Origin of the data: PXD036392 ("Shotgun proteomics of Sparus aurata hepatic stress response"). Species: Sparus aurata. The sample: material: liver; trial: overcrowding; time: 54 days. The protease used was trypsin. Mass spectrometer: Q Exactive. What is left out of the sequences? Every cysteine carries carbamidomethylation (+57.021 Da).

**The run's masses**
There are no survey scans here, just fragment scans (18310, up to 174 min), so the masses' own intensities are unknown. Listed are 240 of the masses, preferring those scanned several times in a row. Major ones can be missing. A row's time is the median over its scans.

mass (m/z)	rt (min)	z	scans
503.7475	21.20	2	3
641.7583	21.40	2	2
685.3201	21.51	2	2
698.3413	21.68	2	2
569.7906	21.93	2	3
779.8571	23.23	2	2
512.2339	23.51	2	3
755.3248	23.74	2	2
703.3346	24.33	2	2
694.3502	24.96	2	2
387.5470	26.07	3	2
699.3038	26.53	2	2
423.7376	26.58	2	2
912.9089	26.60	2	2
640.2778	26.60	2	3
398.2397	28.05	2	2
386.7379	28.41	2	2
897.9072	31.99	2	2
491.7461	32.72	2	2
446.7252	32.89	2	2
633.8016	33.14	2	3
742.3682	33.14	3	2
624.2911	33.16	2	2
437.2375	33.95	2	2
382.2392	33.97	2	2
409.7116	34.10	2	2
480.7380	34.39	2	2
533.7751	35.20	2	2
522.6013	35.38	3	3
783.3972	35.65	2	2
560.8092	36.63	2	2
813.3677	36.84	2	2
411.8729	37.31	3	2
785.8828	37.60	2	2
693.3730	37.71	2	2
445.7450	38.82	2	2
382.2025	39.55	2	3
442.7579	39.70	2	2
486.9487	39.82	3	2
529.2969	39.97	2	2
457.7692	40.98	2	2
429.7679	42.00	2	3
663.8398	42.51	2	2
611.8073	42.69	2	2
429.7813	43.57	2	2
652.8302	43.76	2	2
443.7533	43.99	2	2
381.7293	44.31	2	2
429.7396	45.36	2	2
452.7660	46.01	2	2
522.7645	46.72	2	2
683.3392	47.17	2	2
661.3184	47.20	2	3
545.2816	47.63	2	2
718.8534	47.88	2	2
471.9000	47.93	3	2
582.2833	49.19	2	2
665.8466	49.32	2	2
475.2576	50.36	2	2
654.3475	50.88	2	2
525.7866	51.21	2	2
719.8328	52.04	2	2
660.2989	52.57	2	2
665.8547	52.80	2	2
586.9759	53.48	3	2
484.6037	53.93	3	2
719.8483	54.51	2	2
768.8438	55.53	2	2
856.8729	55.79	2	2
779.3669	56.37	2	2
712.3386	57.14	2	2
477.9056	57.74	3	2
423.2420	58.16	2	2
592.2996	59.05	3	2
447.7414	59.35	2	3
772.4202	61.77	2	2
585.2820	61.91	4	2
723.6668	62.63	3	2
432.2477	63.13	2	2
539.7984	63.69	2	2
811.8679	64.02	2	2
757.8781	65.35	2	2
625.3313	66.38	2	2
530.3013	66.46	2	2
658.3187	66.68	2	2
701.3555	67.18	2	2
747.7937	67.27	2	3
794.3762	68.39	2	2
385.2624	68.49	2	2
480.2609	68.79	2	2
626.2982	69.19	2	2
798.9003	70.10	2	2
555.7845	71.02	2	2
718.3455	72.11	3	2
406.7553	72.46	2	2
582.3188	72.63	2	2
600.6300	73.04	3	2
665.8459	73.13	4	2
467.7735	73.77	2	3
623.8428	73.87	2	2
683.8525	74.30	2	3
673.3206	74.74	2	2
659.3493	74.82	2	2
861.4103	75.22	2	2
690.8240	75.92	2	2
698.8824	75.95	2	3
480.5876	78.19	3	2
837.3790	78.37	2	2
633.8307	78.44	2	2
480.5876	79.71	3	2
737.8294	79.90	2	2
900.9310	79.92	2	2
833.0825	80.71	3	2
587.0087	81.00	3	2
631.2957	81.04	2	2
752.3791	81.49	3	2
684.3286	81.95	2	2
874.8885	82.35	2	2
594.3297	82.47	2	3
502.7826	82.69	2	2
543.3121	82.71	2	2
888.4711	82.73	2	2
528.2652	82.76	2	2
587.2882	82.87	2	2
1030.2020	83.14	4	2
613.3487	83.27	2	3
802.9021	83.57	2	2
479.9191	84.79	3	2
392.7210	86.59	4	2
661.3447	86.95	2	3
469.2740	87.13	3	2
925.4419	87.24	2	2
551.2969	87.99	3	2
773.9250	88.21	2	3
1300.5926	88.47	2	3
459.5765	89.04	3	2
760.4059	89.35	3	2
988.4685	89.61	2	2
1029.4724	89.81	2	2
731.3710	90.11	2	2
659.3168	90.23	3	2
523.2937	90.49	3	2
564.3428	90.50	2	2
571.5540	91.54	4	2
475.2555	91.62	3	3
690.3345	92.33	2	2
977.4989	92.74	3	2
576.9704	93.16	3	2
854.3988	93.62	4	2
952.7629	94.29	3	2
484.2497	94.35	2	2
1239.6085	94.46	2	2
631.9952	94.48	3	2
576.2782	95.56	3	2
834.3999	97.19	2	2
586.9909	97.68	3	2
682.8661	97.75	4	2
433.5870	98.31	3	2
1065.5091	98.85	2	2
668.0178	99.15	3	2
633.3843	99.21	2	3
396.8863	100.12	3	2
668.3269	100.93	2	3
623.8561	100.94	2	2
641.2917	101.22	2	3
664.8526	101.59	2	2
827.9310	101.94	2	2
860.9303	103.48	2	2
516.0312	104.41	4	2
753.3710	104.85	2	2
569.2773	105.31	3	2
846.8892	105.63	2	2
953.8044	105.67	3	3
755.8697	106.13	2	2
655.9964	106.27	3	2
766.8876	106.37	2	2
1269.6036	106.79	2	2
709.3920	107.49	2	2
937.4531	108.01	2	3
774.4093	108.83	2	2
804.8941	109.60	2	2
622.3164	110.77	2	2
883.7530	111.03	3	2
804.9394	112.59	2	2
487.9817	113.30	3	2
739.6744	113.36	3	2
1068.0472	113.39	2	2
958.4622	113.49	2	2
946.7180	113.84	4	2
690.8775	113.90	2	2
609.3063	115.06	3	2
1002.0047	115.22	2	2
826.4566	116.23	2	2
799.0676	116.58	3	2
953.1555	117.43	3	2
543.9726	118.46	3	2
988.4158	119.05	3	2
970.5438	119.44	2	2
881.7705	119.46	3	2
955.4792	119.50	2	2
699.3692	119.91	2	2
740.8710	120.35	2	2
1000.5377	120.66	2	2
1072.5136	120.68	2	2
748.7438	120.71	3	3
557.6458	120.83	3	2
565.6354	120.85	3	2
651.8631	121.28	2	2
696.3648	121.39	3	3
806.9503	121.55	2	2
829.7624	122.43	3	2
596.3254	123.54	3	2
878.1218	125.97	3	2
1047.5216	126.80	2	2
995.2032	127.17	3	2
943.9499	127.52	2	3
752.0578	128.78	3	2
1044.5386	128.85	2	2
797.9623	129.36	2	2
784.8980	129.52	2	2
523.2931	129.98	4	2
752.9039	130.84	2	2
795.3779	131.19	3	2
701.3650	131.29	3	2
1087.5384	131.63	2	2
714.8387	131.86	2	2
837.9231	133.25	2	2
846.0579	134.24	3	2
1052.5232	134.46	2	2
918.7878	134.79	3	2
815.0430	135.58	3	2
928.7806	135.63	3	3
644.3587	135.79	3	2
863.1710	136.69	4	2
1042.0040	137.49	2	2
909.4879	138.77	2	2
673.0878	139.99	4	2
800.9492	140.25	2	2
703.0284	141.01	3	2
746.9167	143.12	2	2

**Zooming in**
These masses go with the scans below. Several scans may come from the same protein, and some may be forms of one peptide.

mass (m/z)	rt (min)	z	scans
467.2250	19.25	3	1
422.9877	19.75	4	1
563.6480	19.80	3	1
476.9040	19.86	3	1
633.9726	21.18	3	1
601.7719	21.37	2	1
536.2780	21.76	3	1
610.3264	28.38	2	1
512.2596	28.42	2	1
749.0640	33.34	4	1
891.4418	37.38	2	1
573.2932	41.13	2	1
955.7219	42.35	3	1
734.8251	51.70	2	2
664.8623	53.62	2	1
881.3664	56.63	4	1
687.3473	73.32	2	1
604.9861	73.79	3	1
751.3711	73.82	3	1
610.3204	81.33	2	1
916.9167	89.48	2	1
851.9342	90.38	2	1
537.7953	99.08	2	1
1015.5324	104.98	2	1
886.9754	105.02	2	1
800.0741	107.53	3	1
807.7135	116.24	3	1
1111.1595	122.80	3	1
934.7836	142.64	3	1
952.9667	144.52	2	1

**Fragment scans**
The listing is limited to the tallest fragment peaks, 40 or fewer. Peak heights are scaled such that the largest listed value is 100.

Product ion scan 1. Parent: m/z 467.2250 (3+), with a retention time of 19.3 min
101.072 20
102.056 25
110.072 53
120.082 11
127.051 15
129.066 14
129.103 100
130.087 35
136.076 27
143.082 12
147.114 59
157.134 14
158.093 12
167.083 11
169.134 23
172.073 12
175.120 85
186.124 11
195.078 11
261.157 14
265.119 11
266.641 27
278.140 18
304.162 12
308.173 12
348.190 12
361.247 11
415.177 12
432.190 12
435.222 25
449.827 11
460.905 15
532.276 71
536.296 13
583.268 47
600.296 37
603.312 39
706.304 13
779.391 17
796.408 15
Peaks accounted for: 129.103: y1-H2O | 130.087: y1-NH3 | 136.076: imm(Y) | 147.114: y1 | 261.157: y2 | 266.641: y4++ | 304.162: b5++ | 532.276: y4
Interpretation: KDLSYTCRDNK
Assignment confidence: outside chance
Other possibilities: EGKTDGPHYGPGGK (outside chance)
More than one sequence is compatible with the scan.
Protein: Retinoic acid receptor RXR (RXRB, A0A671UE88), if the peptide is right

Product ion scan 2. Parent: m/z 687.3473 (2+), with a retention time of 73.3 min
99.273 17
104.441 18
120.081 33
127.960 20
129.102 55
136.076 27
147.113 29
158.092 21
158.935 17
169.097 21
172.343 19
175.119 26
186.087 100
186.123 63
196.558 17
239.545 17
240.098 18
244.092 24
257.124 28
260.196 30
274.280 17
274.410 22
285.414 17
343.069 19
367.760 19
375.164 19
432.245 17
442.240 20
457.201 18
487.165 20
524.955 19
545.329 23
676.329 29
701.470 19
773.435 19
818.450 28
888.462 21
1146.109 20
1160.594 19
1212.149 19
Peaks accounted for: 129.102: y1-H2O | 147.113: y1 | 158.092: a2 | 186.087: b2 | 240.098: b3-NH3 | 257.124: b3 | 260.196: y2 | 432.245: y4 | 545.329: y5 | 773.435: y7 | 888.462: y8
Interpretation: ANATQDDIIGDLK
Assignment confidence: secure
Protein: Ribosyldihydronicotinamide dehydrogenase [quinone] (NQO2, A0A671X0P2)

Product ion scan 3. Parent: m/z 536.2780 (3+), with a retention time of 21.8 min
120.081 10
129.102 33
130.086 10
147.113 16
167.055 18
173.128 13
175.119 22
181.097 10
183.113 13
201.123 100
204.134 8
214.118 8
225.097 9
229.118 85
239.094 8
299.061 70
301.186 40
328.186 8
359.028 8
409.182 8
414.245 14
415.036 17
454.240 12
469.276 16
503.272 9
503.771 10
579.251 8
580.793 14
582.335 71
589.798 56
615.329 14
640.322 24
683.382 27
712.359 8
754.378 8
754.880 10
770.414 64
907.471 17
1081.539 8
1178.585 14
Peaks accounted for: 175.119: y1 | 201.123: a2 | 225.097: int(SH) | 229.118: b2 | 328.186: b3 | 409.182: int(PSSH) | 414.245: y4 | 454.240: y9++ | 580.793: y12-H2O++ | 582.335: y6 | 589.798: y12++ | 640.322: y13++ | 683.382: y7 | 754.378: y15++ | 754.880: y15++ M+1 | 770.414: y8 | 907.471: y9 | 1081.539: y11 | 1178.585: y12
Interpretation: VEVTPSSHSTPAPAAR
Assignment confidence: secure
Protein: Spectrin beta chain (SPTBN1, A0A671WI59)

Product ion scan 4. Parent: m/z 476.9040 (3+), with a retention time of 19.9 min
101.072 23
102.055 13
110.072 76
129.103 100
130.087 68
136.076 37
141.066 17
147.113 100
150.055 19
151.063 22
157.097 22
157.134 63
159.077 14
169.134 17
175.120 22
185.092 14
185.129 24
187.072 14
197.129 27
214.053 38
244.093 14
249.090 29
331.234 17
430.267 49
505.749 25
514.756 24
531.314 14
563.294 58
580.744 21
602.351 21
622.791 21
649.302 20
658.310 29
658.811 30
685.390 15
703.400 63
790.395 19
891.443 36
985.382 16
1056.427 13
Peaks accounted for: 101.072: imm(Q) | 102.055: imm(E) | 110.072: imm(H) | 129.103: y1-H2O | 130.087: y1-NH3 | 141.066: int(AS-H2O) | 147.113: y1 | 157.134: a2 | 159.077: int(AS) | 185.129: b2 | 187.072: int(DA) | 331.234: y3 | 505.749: y9-H2O++ | 514.756: y9++ | 622.791: y11++ | 649.302: y12-H2O++ | 658.310: y12++ | 658.811: y12++ M+1 | 790.395: y7 | 891.443: y8
Interpretation: LASEHTEQSDAIK
Assignment confidence: secure
Protein: Spectrin beta chain (SPTBN1, A0A671WI59)

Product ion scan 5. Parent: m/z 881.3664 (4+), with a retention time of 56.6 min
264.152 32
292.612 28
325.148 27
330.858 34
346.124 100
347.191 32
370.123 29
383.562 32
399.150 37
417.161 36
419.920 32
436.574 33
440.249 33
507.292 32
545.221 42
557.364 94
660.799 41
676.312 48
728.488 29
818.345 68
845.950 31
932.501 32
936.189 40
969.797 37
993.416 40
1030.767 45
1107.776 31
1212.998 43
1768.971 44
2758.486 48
Peaks accounted for: 346.124: b3 | 347.191: y3 | 399.150: b4-H2O | 417.161: b4 | 440.249: int(PDVK) | 545.221: b5 | 660.799: y11++ | 676.312: y6 | 818.345: y14++ | 993.416: y25+++
Interpretation: TDEAQPDVKEEEEEEEGEEEEEEKAEEAEK
Assignment confidence: uncertain
Protein: Calnexin (CANX, A0A671UDM8), if the peptide is right

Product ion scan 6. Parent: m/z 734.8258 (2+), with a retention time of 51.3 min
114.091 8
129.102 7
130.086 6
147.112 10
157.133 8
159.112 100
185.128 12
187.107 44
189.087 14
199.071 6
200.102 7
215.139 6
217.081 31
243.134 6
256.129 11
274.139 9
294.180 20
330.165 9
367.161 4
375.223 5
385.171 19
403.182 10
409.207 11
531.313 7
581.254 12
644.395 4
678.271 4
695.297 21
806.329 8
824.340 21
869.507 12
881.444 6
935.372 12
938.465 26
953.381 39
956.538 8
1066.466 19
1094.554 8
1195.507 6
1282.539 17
Peaks accounted for: 129.102: y1-H2O | 130.086: y1-NH3 | 147.112: y1 | 159.112: a2 | 187.107: b2 | 189.087: int(SE-CO) | 199.071: int(SE-H2O) | 215.139: int(EI-CO) | 217.081: int(SE) | 243.134: int(EI) | 256.129: b3-H2O | 274.139: b3 | 294.180: y2 | 330.165: int(SEI) | 385.171: b4-H2O | 403.182: b4 | 409.207: y3 | 581.254: y5 | 678.271: y6-NH3 | 695.297: y6 | 806.329: y7-H2O | 824.340: y7 | 935.372: y8-H2O | 953.381: y8 | 1066.466: y9 | 1195.507: y10 | 1282.539: y11
Interpretation: SVSEIEENGDDFK
Assignment confidence: secure
Protein: Fatty acid-binding protein, liver (FABP1, A0A671V0C2)

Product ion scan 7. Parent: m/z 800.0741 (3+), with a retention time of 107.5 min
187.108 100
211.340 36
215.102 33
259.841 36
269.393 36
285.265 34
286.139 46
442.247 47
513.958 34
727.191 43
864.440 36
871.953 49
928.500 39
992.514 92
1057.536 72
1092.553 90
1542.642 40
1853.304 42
Peaks accounted for: 187.108: a2 | 215.102: b2 | 286.139: b3 | 871.953: b16++ | 992.514: y17++ | 1092.553: y19++
Interpretation: DVAEEIGSYRPVIEALHEQSR
Assignment confidence: uncertain
Protein: Spectrin beta chain (SPTBN1, A0A671WI59), if the peptide is right

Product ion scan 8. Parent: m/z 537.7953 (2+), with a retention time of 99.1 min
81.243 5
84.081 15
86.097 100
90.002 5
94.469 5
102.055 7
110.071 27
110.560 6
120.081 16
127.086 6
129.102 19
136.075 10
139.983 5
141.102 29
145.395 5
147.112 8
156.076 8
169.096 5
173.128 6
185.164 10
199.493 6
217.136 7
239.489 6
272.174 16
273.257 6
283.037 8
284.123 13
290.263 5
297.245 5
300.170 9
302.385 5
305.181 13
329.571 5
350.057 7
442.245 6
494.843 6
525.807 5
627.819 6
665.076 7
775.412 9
Peaks accounted for: none
Interpretation: no reliable match

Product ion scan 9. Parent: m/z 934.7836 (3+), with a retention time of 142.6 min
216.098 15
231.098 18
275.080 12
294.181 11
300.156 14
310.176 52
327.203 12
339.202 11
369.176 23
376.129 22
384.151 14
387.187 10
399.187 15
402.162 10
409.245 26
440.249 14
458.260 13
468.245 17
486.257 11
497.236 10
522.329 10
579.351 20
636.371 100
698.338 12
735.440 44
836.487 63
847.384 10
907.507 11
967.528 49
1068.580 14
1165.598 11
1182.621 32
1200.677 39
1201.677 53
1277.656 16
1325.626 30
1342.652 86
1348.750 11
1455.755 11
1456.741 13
Peaks accounted for: 216.098: int(NT) | 231.098: int(TE) | 275.080: int(CN) | 300.156: b3 | 310.176: y2 | 327.203: int(VGGI) | 369.176: b4-H2O | 376.129: int(CNT) | 387.187: b4 | 402.162: int(DANT) | 409.245: y3 | 458.260: a5 | 468.245: b5-H2O | 486.257: b5 | 522.329: y4 | 579.351: y5 | 636.371: y6 | 698.338: b7-H2O | 735.440: y7 | 836.487: y8 | 847.384: b8 | 967.528: y9 | 1068.580: y10 | 1165.598: y11-NH3 | 1182.621: y11 | 1325.626: y12-NH3 | 1342.652: y12
Interpretation: GIESVTEMVDANTICNTMTVGGIVYK
Assignment confidence: secure
Protein: Fatty acid-binding protein, liver (FABP1, A0A671V0C2)

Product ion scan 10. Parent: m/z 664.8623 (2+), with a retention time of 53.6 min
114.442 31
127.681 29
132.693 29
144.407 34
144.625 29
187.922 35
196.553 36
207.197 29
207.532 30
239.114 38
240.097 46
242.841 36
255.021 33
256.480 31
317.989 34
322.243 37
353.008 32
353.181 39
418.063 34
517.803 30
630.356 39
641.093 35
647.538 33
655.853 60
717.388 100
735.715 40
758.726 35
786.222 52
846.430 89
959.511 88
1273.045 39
Peaks accounted for: 239.114: b2-H2O | 240.097: b2-NH3 | 353.181: b3-NH3 | 630.356: y5 | 655.853: precursor-H2O++ | 717.388: y6 | 846.430: y7 | 959.511: y8
Interpretation: QQILESQVEVR
Assignment confidence: probable
Protein: Spectrin beta chain (SPTBN1, A0A671WI59)

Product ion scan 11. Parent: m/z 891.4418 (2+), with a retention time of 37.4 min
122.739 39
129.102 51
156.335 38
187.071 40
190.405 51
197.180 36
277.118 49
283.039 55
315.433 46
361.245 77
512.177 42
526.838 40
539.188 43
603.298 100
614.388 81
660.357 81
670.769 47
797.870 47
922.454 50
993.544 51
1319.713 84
Peaks accounted for: 129.102: y1-H2O | 277.118: b2 | 361.245: y3 | 614.388: y6 | 660.357: y12++ | 993.544: y9 | 1319.713: y12
Interpretation: FEGEPTQHNQPGVTLK
Assignment confidence: probable
Protein: NFKB repressing factor (NKRF, A0A671X553)

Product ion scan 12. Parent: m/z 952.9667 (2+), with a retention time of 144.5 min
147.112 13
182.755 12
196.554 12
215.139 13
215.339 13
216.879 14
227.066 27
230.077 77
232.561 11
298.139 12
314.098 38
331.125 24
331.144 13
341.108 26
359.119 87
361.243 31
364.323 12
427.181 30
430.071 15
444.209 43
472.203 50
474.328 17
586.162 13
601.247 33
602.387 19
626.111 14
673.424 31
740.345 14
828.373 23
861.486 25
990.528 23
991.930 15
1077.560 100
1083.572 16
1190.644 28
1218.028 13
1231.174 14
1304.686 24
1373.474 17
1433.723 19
Peaks accounted for: 147.112: y1 | 215.139: int(LT) | 227.066: b2-H2O | 230.077: int(DN) | 331.125: a3 | 331.144: int(MAQ) | 341.108: b3-H2O | 359.119: b3 | 361.243: y3 | 444.209: a4 | 472.203: b4 | 474.328: y4 | 601.247: b5 | 602.387: y5 | 673.424: y6 | 828.373: b7 | 861.486: y8 | 990.528: y9 | 1077.560: y10 | 1190.644: y11 | 1304.686: y12 | 1433.723: y13
Interpretation: (ac)-SDNIENISEGMAQLTLK
Assignment confidence: secure
Protein: creatine kinase (CKB, A0A671XBF3)

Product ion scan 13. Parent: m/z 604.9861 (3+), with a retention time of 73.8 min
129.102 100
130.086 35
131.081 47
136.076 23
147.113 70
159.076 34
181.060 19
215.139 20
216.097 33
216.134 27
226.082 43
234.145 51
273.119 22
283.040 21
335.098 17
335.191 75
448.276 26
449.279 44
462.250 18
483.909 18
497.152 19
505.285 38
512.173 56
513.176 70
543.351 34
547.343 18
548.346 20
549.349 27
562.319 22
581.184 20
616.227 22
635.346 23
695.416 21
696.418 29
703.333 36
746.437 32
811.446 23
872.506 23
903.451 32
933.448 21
Peaks accounted for: 129.102: y1-H2O | 130.086: y1-NH3 | 131.081: a2 | 136.076: imm(Y) | 147.113: y1 | 159.076: b2 | 215.139: y4-NH3++ | 273.119: int(SQG) | 505.285: y9++ | 543.351: y5 | 635.346: y11++ | 872.506: y8
Interpretation: SASQGIPYHSEIPVSLK
Assignment confidence: probable
Protein: Spectrin beta chain (SPTBN1, A0A671WI59)

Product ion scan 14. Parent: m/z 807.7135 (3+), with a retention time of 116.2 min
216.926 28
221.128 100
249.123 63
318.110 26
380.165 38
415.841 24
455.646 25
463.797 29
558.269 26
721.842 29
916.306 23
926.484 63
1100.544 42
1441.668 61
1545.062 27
Peaks accounted for: 221.128: a2 | 249.123: b2 | 318.110: int(AMD) | 380.165: b3 | 926.484: y8 | 1100.544: y10 | 1441.668: y13
Interpretation: TFMAVAMDLPDESSPYGSIHPR
Assignment confidence: uncertain
Protein: Sialic acid acetylesterase (SIAE, A0A671VDY6), if the peptide is right

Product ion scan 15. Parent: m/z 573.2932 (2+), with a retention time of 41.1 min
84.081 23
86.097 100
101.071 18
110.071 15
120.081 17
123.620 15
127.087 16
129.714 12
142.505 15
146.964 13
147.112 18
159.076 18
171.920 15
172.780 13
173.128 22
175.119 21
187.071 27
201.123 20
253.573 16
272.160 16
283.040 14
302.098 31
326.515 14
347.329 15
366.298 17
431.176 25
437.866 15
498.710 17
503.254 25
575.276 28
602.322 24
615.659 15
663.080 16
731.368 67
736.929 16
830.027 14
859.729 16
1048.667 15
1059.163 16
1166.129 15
Peaks accounted for: 86.097: imm(L/I) | 101.071: imm(Q) | 173.128: a2 | 175.119: y1 | 201.123: b2 | 431.176: b4 | 503.254: y4 | 602.322: y5
Interpretation: LSDDIVAEQR
Assignment confidence: secure
Protein: Ribosyldihydronicotinamide dehydrogenase [quinone] (NQO2, A0A671X0P2)

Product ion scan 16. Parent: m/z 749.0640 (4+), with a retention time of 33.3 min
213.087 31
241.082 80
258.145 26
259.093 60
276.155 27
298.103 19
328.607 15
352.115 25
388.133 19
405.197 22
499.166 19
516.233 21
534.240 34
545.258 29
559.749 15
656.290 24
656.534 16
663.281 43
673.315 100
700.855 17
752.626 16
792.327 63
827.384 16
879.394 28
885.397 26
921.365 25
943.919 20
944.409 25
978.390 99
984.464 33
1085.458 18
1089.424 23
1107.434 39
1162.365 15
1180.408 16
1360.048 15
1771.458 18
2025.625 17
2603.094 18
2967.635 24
Peaks accounted for: 213.087: int(PD) | 241.082: int(EE-H2O) | 258.145: y2-H2O | 259.093: int(EE) | 276.155: y2 | 388.133: int(EEE) | 405.197: y3 | 516.233: y4-H2O | 534.240: y4 | 545.258: b5 | 656.290: b6-NH3 | 663.281: y5 | 673.315: b6 | 792.327: y6 | 879.394: b15++ | 885.397: b8 | 921.365: y7 | 943.919: b16++ | 978.390: y8 | 984.464: b9 | 1089.424: y9-H2O | 1107.434: y9
Interpretation: KTDEAQPDVKEEEEEEEGEEEEEEK
Assignment confidence: secure
Protein: Calnexin (CANX, A0A671UDM8)

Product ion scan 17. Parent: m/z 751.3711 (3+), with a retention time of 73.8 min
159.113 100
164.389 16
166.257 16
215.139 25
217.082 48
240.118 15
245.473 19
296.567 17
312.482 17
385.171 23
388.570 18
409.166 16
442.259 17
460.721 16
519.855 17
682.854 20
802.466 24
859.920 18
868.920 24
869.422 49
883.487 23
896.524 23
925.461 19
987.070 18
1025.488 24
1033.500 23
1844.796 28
Peaks accounted for: 159.113: a2 | 385.171: b4-H2O | 682.854: y13++ | 802.466: y8 | 859.920: y16-H2O++ | 868.920: y16++ | 869.422: y16++ M+1 | 925.461: y17++ | 1033.500: y19++
Interpretation: SVSEIEENGDDFKVTVTTGPK
Assignment confidence: probable
Protein: Fatty acid-binding protein, liver (FABP1, A0A671V0C2)

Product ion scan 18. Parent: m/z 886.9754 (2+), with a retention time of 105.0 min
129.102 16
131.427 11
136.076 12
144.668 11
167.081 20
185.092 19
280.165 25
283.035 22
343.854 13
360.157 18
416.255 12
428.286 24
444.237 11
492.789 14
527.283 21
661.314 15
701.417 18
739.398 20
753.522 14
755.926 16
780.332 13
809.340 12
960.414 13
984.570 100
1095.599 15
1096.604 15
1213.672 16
Peaks accounted for: 129.102: y1-H2O | 167.081: int(PS-H2O) | 185.092: int(PS) | 360.157: b3 | 492.789: y9++ | 527.283: int(PSLTQ) | 661.314: b6 | 701.417: y6 | 755.926: y14++ | 984.570: y9 | 1095.599: y10-NH3 | 1096.604: y10-NH3 M+1 | 1213.672: y11
Interpretation: FDPSLTQPSVIVQDVK
Assignment confidence: probable
Protein: Haloacid dehalogenase-like hydrolase domain-containing 5 (HDHD5, A0A671U0D4)

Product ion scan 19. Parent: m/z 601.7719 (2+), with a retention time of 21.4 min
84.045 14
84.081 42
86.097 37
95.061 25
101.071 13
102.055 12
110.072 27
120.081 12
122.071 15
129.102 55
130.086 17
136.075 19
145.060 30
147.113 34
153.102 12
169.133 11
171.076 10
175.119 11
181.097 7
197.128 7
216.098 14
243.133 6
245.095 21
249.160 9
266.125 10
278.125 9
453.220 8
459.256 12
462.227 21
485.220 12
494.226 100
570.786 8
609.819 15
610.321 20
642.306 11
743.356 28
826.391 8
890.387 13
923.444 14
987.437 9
Peaks accounted for: 84.081: imm(K-NH3) | 120.081: imm(F) | 129.102: y1-H2O | 130.086: y1-NH3 | 145.060: b2 | 147.113: y1 | 216.098: b3 | 462.227: y9-CH4SO++ | 485.220: y9-H2O++ | 494.226: y9++ | 642.306: y6 | 743.356: y7 | 826.391: y8-CH4SO | 890.387: y8 | 923.444: y9-CH4SO | 987.437: y9
Interpretation: SGAPM(ox)TSSSSFK
Assignment confidence: secure
Protein: Keratin 18b (LOC115584132, A0A671XAV3) (or a close relative)

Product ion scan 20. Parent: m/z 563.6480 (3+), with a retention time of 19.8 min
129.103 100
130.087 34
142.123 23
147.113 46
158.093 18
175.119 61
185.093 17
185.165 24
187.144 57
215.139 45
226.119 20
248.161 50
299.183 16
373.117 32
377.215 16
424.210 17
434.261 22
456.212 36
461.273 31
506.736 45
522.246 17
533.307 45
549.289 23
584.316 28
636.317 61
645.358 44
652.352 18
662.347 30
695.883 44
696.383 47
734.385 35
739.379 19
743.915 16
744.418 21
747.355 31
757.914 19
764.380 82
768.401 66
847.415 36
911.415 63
Peaks accounted for: 158.093: y1-NH3 | 175.119: y1 | 299.183: b3 | 461.273: b9++ | 584.316: y5 | 645.358: b13++ | 652.352: b7 | 695.883: y13++ | 696.383: y13++ M+1 | 757.914: b15++ | 768.401: y7
Interpretation: AARPQGALRPSPSPQR
Assignment confidence: probable
Protein: non-specific serine/threonine protein kinase (zmp:0000000881, A0A671Y3S1)

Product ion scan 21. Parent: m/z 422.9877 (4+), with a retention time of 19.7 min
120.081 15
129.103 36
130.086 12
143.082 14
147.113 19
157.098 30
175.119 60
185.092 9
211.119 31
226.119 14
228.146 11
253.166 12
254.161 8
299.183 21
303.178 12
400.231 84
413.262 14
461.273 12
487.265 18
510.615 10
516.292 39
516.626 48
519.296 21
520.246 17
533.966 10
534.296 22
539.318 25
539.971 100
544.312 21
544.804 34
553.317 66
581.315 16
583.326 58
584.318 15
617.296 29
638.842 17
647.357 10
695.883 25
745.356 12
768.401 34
The same neutral mass as scan 20, in a different charge state and at about the same time. The peaks in common include scan 20's b3, b9++, y1, y5, y7 and y13++.
Peaks accounted for: 143.082: b2 | 157.098: int(PS-CO) | 175.119: y1 | 185.092: int(PS) | 226.119: int(PQ) | 228.146: int(AR) | 254.161: int(RP) | 299.183: b3 | 303.178: y2 | 400.231: y3 | 461.273: b9++ | 487.265: y4 | 516.292: y14+++ | 516.626: y14+++ M+1 | 519.296: y9++ | 539.971: y15+++ | 544.312: b11-H2O++ | 544.804: b11-NH3++ | 553.317: b11++ | 581.315: b6 | 583.326: y11++ | 584.318: y5 | 638.842: y12-NH3++ | 647.357: y12++ | 695.883: y13++ | 768.401: y7
Interpretation: AARPQGALRPSPSPQR
Assignment confidence: secure
Protein: non-specific serine/threonine protein kinase (zmp:0000000881, A0A671Y3S1)

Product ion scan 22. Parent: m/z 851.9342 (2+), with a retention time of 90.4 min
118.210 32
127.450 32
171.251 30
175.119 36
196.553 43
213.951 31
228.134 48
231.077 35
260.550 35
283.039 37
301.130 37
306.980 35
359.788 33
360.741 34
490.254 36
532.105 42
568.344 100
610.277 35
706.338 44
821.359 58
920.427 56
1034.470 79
Peaks accounted for: 175.119: y1 | 228.134: b2 | 706.338: y6 | 821.359: y7 | 920.427: y8 | 1034.470: y9
Interpretation: LNLNTLNVDSVSEER
Assignment confidence: probable
Protein: Leucine rich repeat containing 58 (LRRC58, A0A671W6A1)

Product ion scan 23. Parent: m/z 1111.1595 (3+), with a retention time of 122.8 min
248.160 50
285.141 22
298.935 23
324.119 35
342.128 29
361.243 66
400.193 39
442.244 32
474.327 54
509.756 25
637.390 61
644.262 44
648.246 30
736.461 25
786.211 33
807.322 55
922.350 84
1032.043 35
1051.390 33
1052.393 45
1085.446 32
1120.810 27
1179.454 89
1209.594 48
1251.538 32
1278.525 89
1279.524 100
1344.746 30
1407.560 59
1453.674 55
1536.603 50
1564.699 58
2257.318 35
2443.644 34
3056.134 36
Peaks accounted for: 248.160: y2 | 361.243: y3 | 400.193: b3 | 474.327: y4 | 637.390: y5 | 644.262: b5 | 736.461: y6 | 807.322: b6 | 922.350: b7 | 1051.390: b8 | 1179.454: b9 | 1209.594: y10 | 1278.525: b10 | 1279.524: b10 M+1 | 1407.560: b11 | 1453.674: y12 | 1536.603: b12 | 1564.699: y13-NH3
Interpretation: RQDEDYDEQVEETLQDEDENDVYILTK
Assignment confidence: secure
Protein: Karyopherin (importin) beta 3 (IPO5, A0A671UIE3)

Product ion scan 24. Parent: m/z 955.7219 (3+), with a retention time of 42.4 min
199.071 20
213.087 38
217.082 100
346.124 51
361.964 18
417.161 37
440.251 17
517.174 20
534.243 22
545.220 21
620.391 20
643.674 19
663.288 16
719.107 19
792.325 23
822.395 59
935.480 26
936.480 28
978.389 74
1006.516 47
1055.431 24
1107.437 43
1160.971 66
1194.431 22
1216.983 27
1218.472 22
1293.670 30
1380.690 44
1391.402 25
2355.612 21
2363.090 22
Against scan 16, the neutral mass is about 128.08 Da lighter. Recurring here: that scan's y4, y5, y6, y8 and y9. Moved by the same mass: that scan's b6 to 545.220 (b5 here).
Peaks accounted for: 199.071: b2-H2O | 213.087: int(PD) | 217.082: b2 | 346.124: b3 | 417.161: b4 | 440.251: int(PDVK) | 517.174: int(EEEE) | 534.243: y4 | 545.220: b5 | 663.288: y5 | 792.325: y6 | 978.389: y8 | 1107.437: y9 | 1160.971: y19++ | 1218.472: y10-H2O
Interpretation: TDEAQPDVKEEEEEEEGEEEEEEK
Assignment confidence: probable
Protein: Calnexin (CANX, A0A671UDM8)

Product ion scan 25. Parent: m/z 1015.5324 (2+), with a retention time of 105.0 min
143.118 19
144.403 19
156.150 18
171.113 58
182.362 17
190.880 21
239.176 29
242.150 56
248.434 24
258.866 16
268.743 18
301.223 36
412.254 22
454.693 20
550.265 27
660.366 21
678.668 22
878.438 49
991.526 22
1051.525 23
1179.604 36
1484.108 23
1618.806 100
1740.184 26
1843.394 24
Peaks accounted for: 143.118: a2 | 171.113: b2 | 242.150: int(LQ) | 412.254: b4 | 550.265: y5 | 878.438: y8 | 991.526: y9 | 1179.604: y11 | 1618.806: y15
Interpretation: VALQPLDNSTISLQMGTNK
Assignment confidence: probable
Protein: a variant or close relative of Calponin (cnn2, A0A671UK19)

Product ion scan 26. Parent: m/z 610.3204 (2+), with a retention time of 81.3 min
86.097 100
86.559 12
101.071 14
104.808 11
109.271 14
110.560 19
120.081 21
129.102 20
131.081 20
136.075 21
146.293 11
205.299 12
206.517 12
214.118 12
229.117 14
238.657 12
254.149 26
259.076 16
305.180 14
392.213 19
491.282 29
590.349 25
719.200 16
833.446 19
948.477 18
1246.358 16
Peaks accounted for: 86.097: imm(L/I) | 129.102: y1-H2O | 131.081: a2 | 229.117: int(LD) | 254.149: b3-H2O | 305.180: y3 | 392.213: y4 | 491.282: y5 | 590.349: y6 | 833.446: y8 | 948.477: y9
Interpretation: GTLDGWVVSSAK
Assignment confidence: secure
Protein: Calnexin (CANX, A0A671UDM8)

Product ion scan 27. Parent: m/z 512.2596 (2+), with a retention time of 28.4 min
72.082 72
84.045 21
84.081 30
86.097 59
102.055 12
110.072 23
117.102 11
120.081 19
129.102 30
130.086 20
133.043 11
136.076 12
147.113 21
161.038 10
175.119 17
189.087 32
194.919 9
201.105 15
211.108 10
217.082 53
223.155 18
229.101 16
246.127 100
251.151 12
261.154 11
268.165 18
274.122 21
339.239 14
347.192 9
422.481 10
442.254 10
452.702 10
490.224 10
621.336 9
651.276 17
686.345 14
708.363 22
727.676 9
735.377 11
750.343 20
Peaks accounted for: 72.082: imm(V) | 84.045: imm(E-H2O) | 102.055: imm(E) | 136.076: imm(Y) | 175.119: y1 | 189.087: a2 | 217.082: b2 | 490.224: b5 | 621.336: y5 | 686.345: b7 | 708.363: y6
Interpretation: SEVSSPVYR
Assignment confidence: secure
Protein: Pleckstrin homology domain containing A5 (PLEKHA5, A0A671X548)

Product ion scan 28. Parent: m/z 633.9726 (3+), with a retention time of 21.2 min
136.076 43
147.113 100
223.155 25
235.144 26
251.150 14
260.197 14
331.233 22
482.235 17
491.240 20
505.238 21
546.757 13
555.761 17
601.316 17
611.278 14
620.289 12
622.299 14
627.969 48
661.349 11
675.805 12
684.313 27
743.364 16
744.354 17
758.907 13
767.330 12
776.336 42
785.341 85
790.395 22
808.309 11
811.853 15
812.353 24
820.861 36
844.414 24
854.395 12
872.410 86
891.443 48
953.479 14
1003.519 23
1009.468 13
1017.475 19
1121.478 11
Relative to scan 4, the neutral mass is about 471.21 Da heavier. Recurring here: scan 4's y1, y3, y7 and y8.
Peaks accounted for: 147.113: y1 | 260.197: y2 | 331.233: y3 | 505.238: b9++ | 546.757: b10-H2O++ | 555.761: b10++ | 611.278: b11-H2O++ | 620.289: b11++ | 627.969: precursor-H2O+++ | 661.349: y6 | 675.805: b12-NH3++ | 684.313: b12++ | 743.364: b7 | 776.336: b14-H2O++ | 785.341: b14++ | 790.395: y7 | 811.853: b15-H2O++ | 812.353: b15-NH3++ | 820.861: b15++ | 844.414: a8 | 854.395: b8-H2O | 872.410: b8 | 891.443: y8 | 1009.468: b9
Interpretation: EADRLASEHTEQSDAIK
Assignment confidence: secure
Protein: Spectrin beta chain (SPTBN1, A0A671WI59)

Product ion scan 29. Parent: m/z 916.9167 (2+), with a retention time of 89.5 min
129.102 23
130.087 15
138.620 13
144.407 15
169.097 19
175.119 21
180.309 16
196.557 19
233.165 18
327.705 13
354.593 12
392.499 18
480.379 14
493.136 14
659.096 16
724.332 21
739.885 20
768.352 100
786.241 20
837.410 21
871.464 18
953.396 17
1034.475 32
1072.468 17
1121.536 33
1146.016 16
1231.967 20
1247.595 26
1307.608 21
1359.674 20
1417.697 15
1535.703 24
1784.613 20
Peaks accounted for: 169.097: b2 | 175.119: y1 | 724.332: y6 | 768.352: y13++ | 837.410: y7 | 1121.536: y9 | 1307.608: y11 | 1535.703: y13
Interpretation: APEPMGEHFIAESFDR
Assignment confidence: probable
Protein: Calnexin (CANX, A0A671UDM8)

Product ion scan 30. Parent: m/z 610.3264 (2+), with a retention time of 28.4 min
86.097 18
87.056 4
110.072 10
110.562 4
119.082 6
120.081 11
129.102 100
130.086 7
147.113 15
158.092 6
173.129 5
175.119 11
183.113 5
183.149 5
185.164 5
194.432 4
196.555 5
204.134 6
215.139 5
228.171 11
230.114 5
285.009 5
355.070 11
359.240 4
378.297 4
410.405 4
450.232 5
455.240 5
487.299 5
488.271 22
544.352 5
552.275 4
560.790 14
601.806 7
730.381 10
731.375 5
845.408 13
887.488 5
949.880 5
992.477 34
Peaks accounted for: 86.097: imm(L/I) | 87.056: imm(N) | 120.081: imm(F) | 158.092: y1-NH3 | 175.119: y1 | 228.171: b2 | 359.240: y3 | 487.299: y4 | 552.275: y9-NH3++ | 560.790: y9++ | 601.806: precursor-NH3++ | 730.381: y6 | 845.408: y7 | 992.477: y8
Interpretation: VKFDNEQAIR
Assignment confidence: secure
Protein: Keratin 18b (LOC115584132, A0A671XAV3) (or a close relative)

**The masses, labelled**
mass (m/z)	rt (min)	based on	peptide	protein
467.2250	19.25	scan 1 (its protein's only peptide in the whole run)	KDLSYTCRDNK (only a guess)	RXRB, if the peptide is right (rests on one peptide)
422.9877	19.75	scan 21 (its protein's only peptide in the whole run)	AARPQGALRPSPSPQR	non-specific serine/threonine protein kinase (A0A671Y3S1) (rests on one peptide)
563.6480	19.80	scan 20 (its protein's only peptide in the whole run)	AARPQGALRPSPSPQR	non-specific serine/threonine protein kinase (A0A671Y3S1) (rests on one peptide)
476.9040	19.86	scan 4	LASEHTEQSDAIK	SPTBN1
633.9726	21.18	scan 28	EADRLASEHTEQSDAIK	SPTBN1
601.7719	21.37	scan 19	SGAPM(ox)TSSSSFK	Keratin 18b (A0A671XAV3) (or a close relative)
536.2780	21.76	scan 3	VEVTPSSHSTPAPAAR	SPTBN1
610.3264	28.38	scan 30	VKFDNEQAIR	Keratin 18b (A0A671XAV3) (or a close relative)
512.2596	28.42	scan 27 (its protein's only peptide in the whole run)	SEVSSPVYR	PLEKHA5 (rests on one peptide)
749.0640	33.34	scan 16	KTDEAQPDVKEEEEEEEGEEEEEEK	CANX
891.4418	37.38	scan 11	FEGEPTQHNQPGVTLK	NKRF
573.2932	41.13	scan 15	LSDDIVAEQR	NQO2
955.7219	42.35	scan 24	TDEAQPDVKEEEEEEEGEEEEEEK	CANX
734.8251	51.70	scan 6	SVSEIEENGDDFK	FABP1
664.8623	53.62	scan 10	QQILESQVEVR	SPTBN1
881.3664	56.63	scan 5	TDEAQPDVKEEEEEEEGEEEEEEKAEEAEK (uncertain)	CANX, if the peptide is right
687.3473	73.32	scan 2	ANATQDDIIGDLK	NQO2
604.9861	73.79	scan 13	SASQGIPYHSEIPVSLK	SPTBN1
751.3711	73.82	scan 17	SVSEIEENGDDFKVTVTTGPK	FABP1
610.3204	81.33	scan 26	GTLDGWVVSSAK	CANX
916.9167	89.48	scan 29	APEPMGEHFIAESFDR	CANX
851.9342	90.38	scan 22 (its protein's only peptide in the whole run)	LNLNTLNVDSVSEER	LRRC58 (rests on one peptide)
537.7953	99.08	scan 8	unknown	-
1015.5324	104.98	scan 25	VALQPLDNSTISLQMGTNK	a variant or close relative of cnn2
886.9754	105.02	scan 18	FDPSLTQPSVIVQDVK	HDHD5
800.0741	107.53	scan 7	DVAEEIGSYRPVIEALHEQSR (uncertain)	SPTBN1, if the peptide is right
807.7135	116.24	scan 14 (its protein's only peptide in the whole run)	TFMAVAMDLPDESSPYGSIHPR (uncertain)	SIAE, if the peptide is right (rests on one peptide)
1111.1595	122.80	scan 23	RQDEDYDEQVEETLQDEDENDVYILTK	IPO5
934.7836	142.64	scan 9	GIESVTEMVDANTICNTMTVGGIVYK	FABP1
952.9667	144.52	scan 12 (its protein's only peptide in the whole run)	(ac)-SDNIENISEGMAQLTLK	CKB (rests on one peptide)

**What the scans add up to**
- Scans 2 and 15: 2 peptides of Ribosyldihydronicotinamide dehydrogenase [quinone] (NQO2, A0A671X0P2). These scans cover residues 53-65 and 85-94 of its 285 residues.
- Scans 3, 4, 10, 13 and 28: 5 peptides of Spectrin beta chain (SPTBN1, A0A671WI59). These scans cover residues 1046-1062, 1450-1460, 2255-2271 and 2324-2339 of its 2374 residues. Scan 7 may belong here too.
- Scans 6, 9 and 17: 3 peptides of Fatty acid-binding protein, liver (FABP1, A0A671V0C2). These scans cover residues 116-136 and 175-200 of its 206 residues.
- Scans 16, 24, 26 and 29: 4 peptides of Calnexin (CANX, A0A671UDM8). These scans cover residues 82-109 and 539-563 of its 611 residues. Scan 5 may belong here too.
- Scans 19 and 30: 2 peptides of Keratin 18b (LOC115584132, A0A671XAV3). These scans cover residues 51-62 and 175-184 of its 411 residues.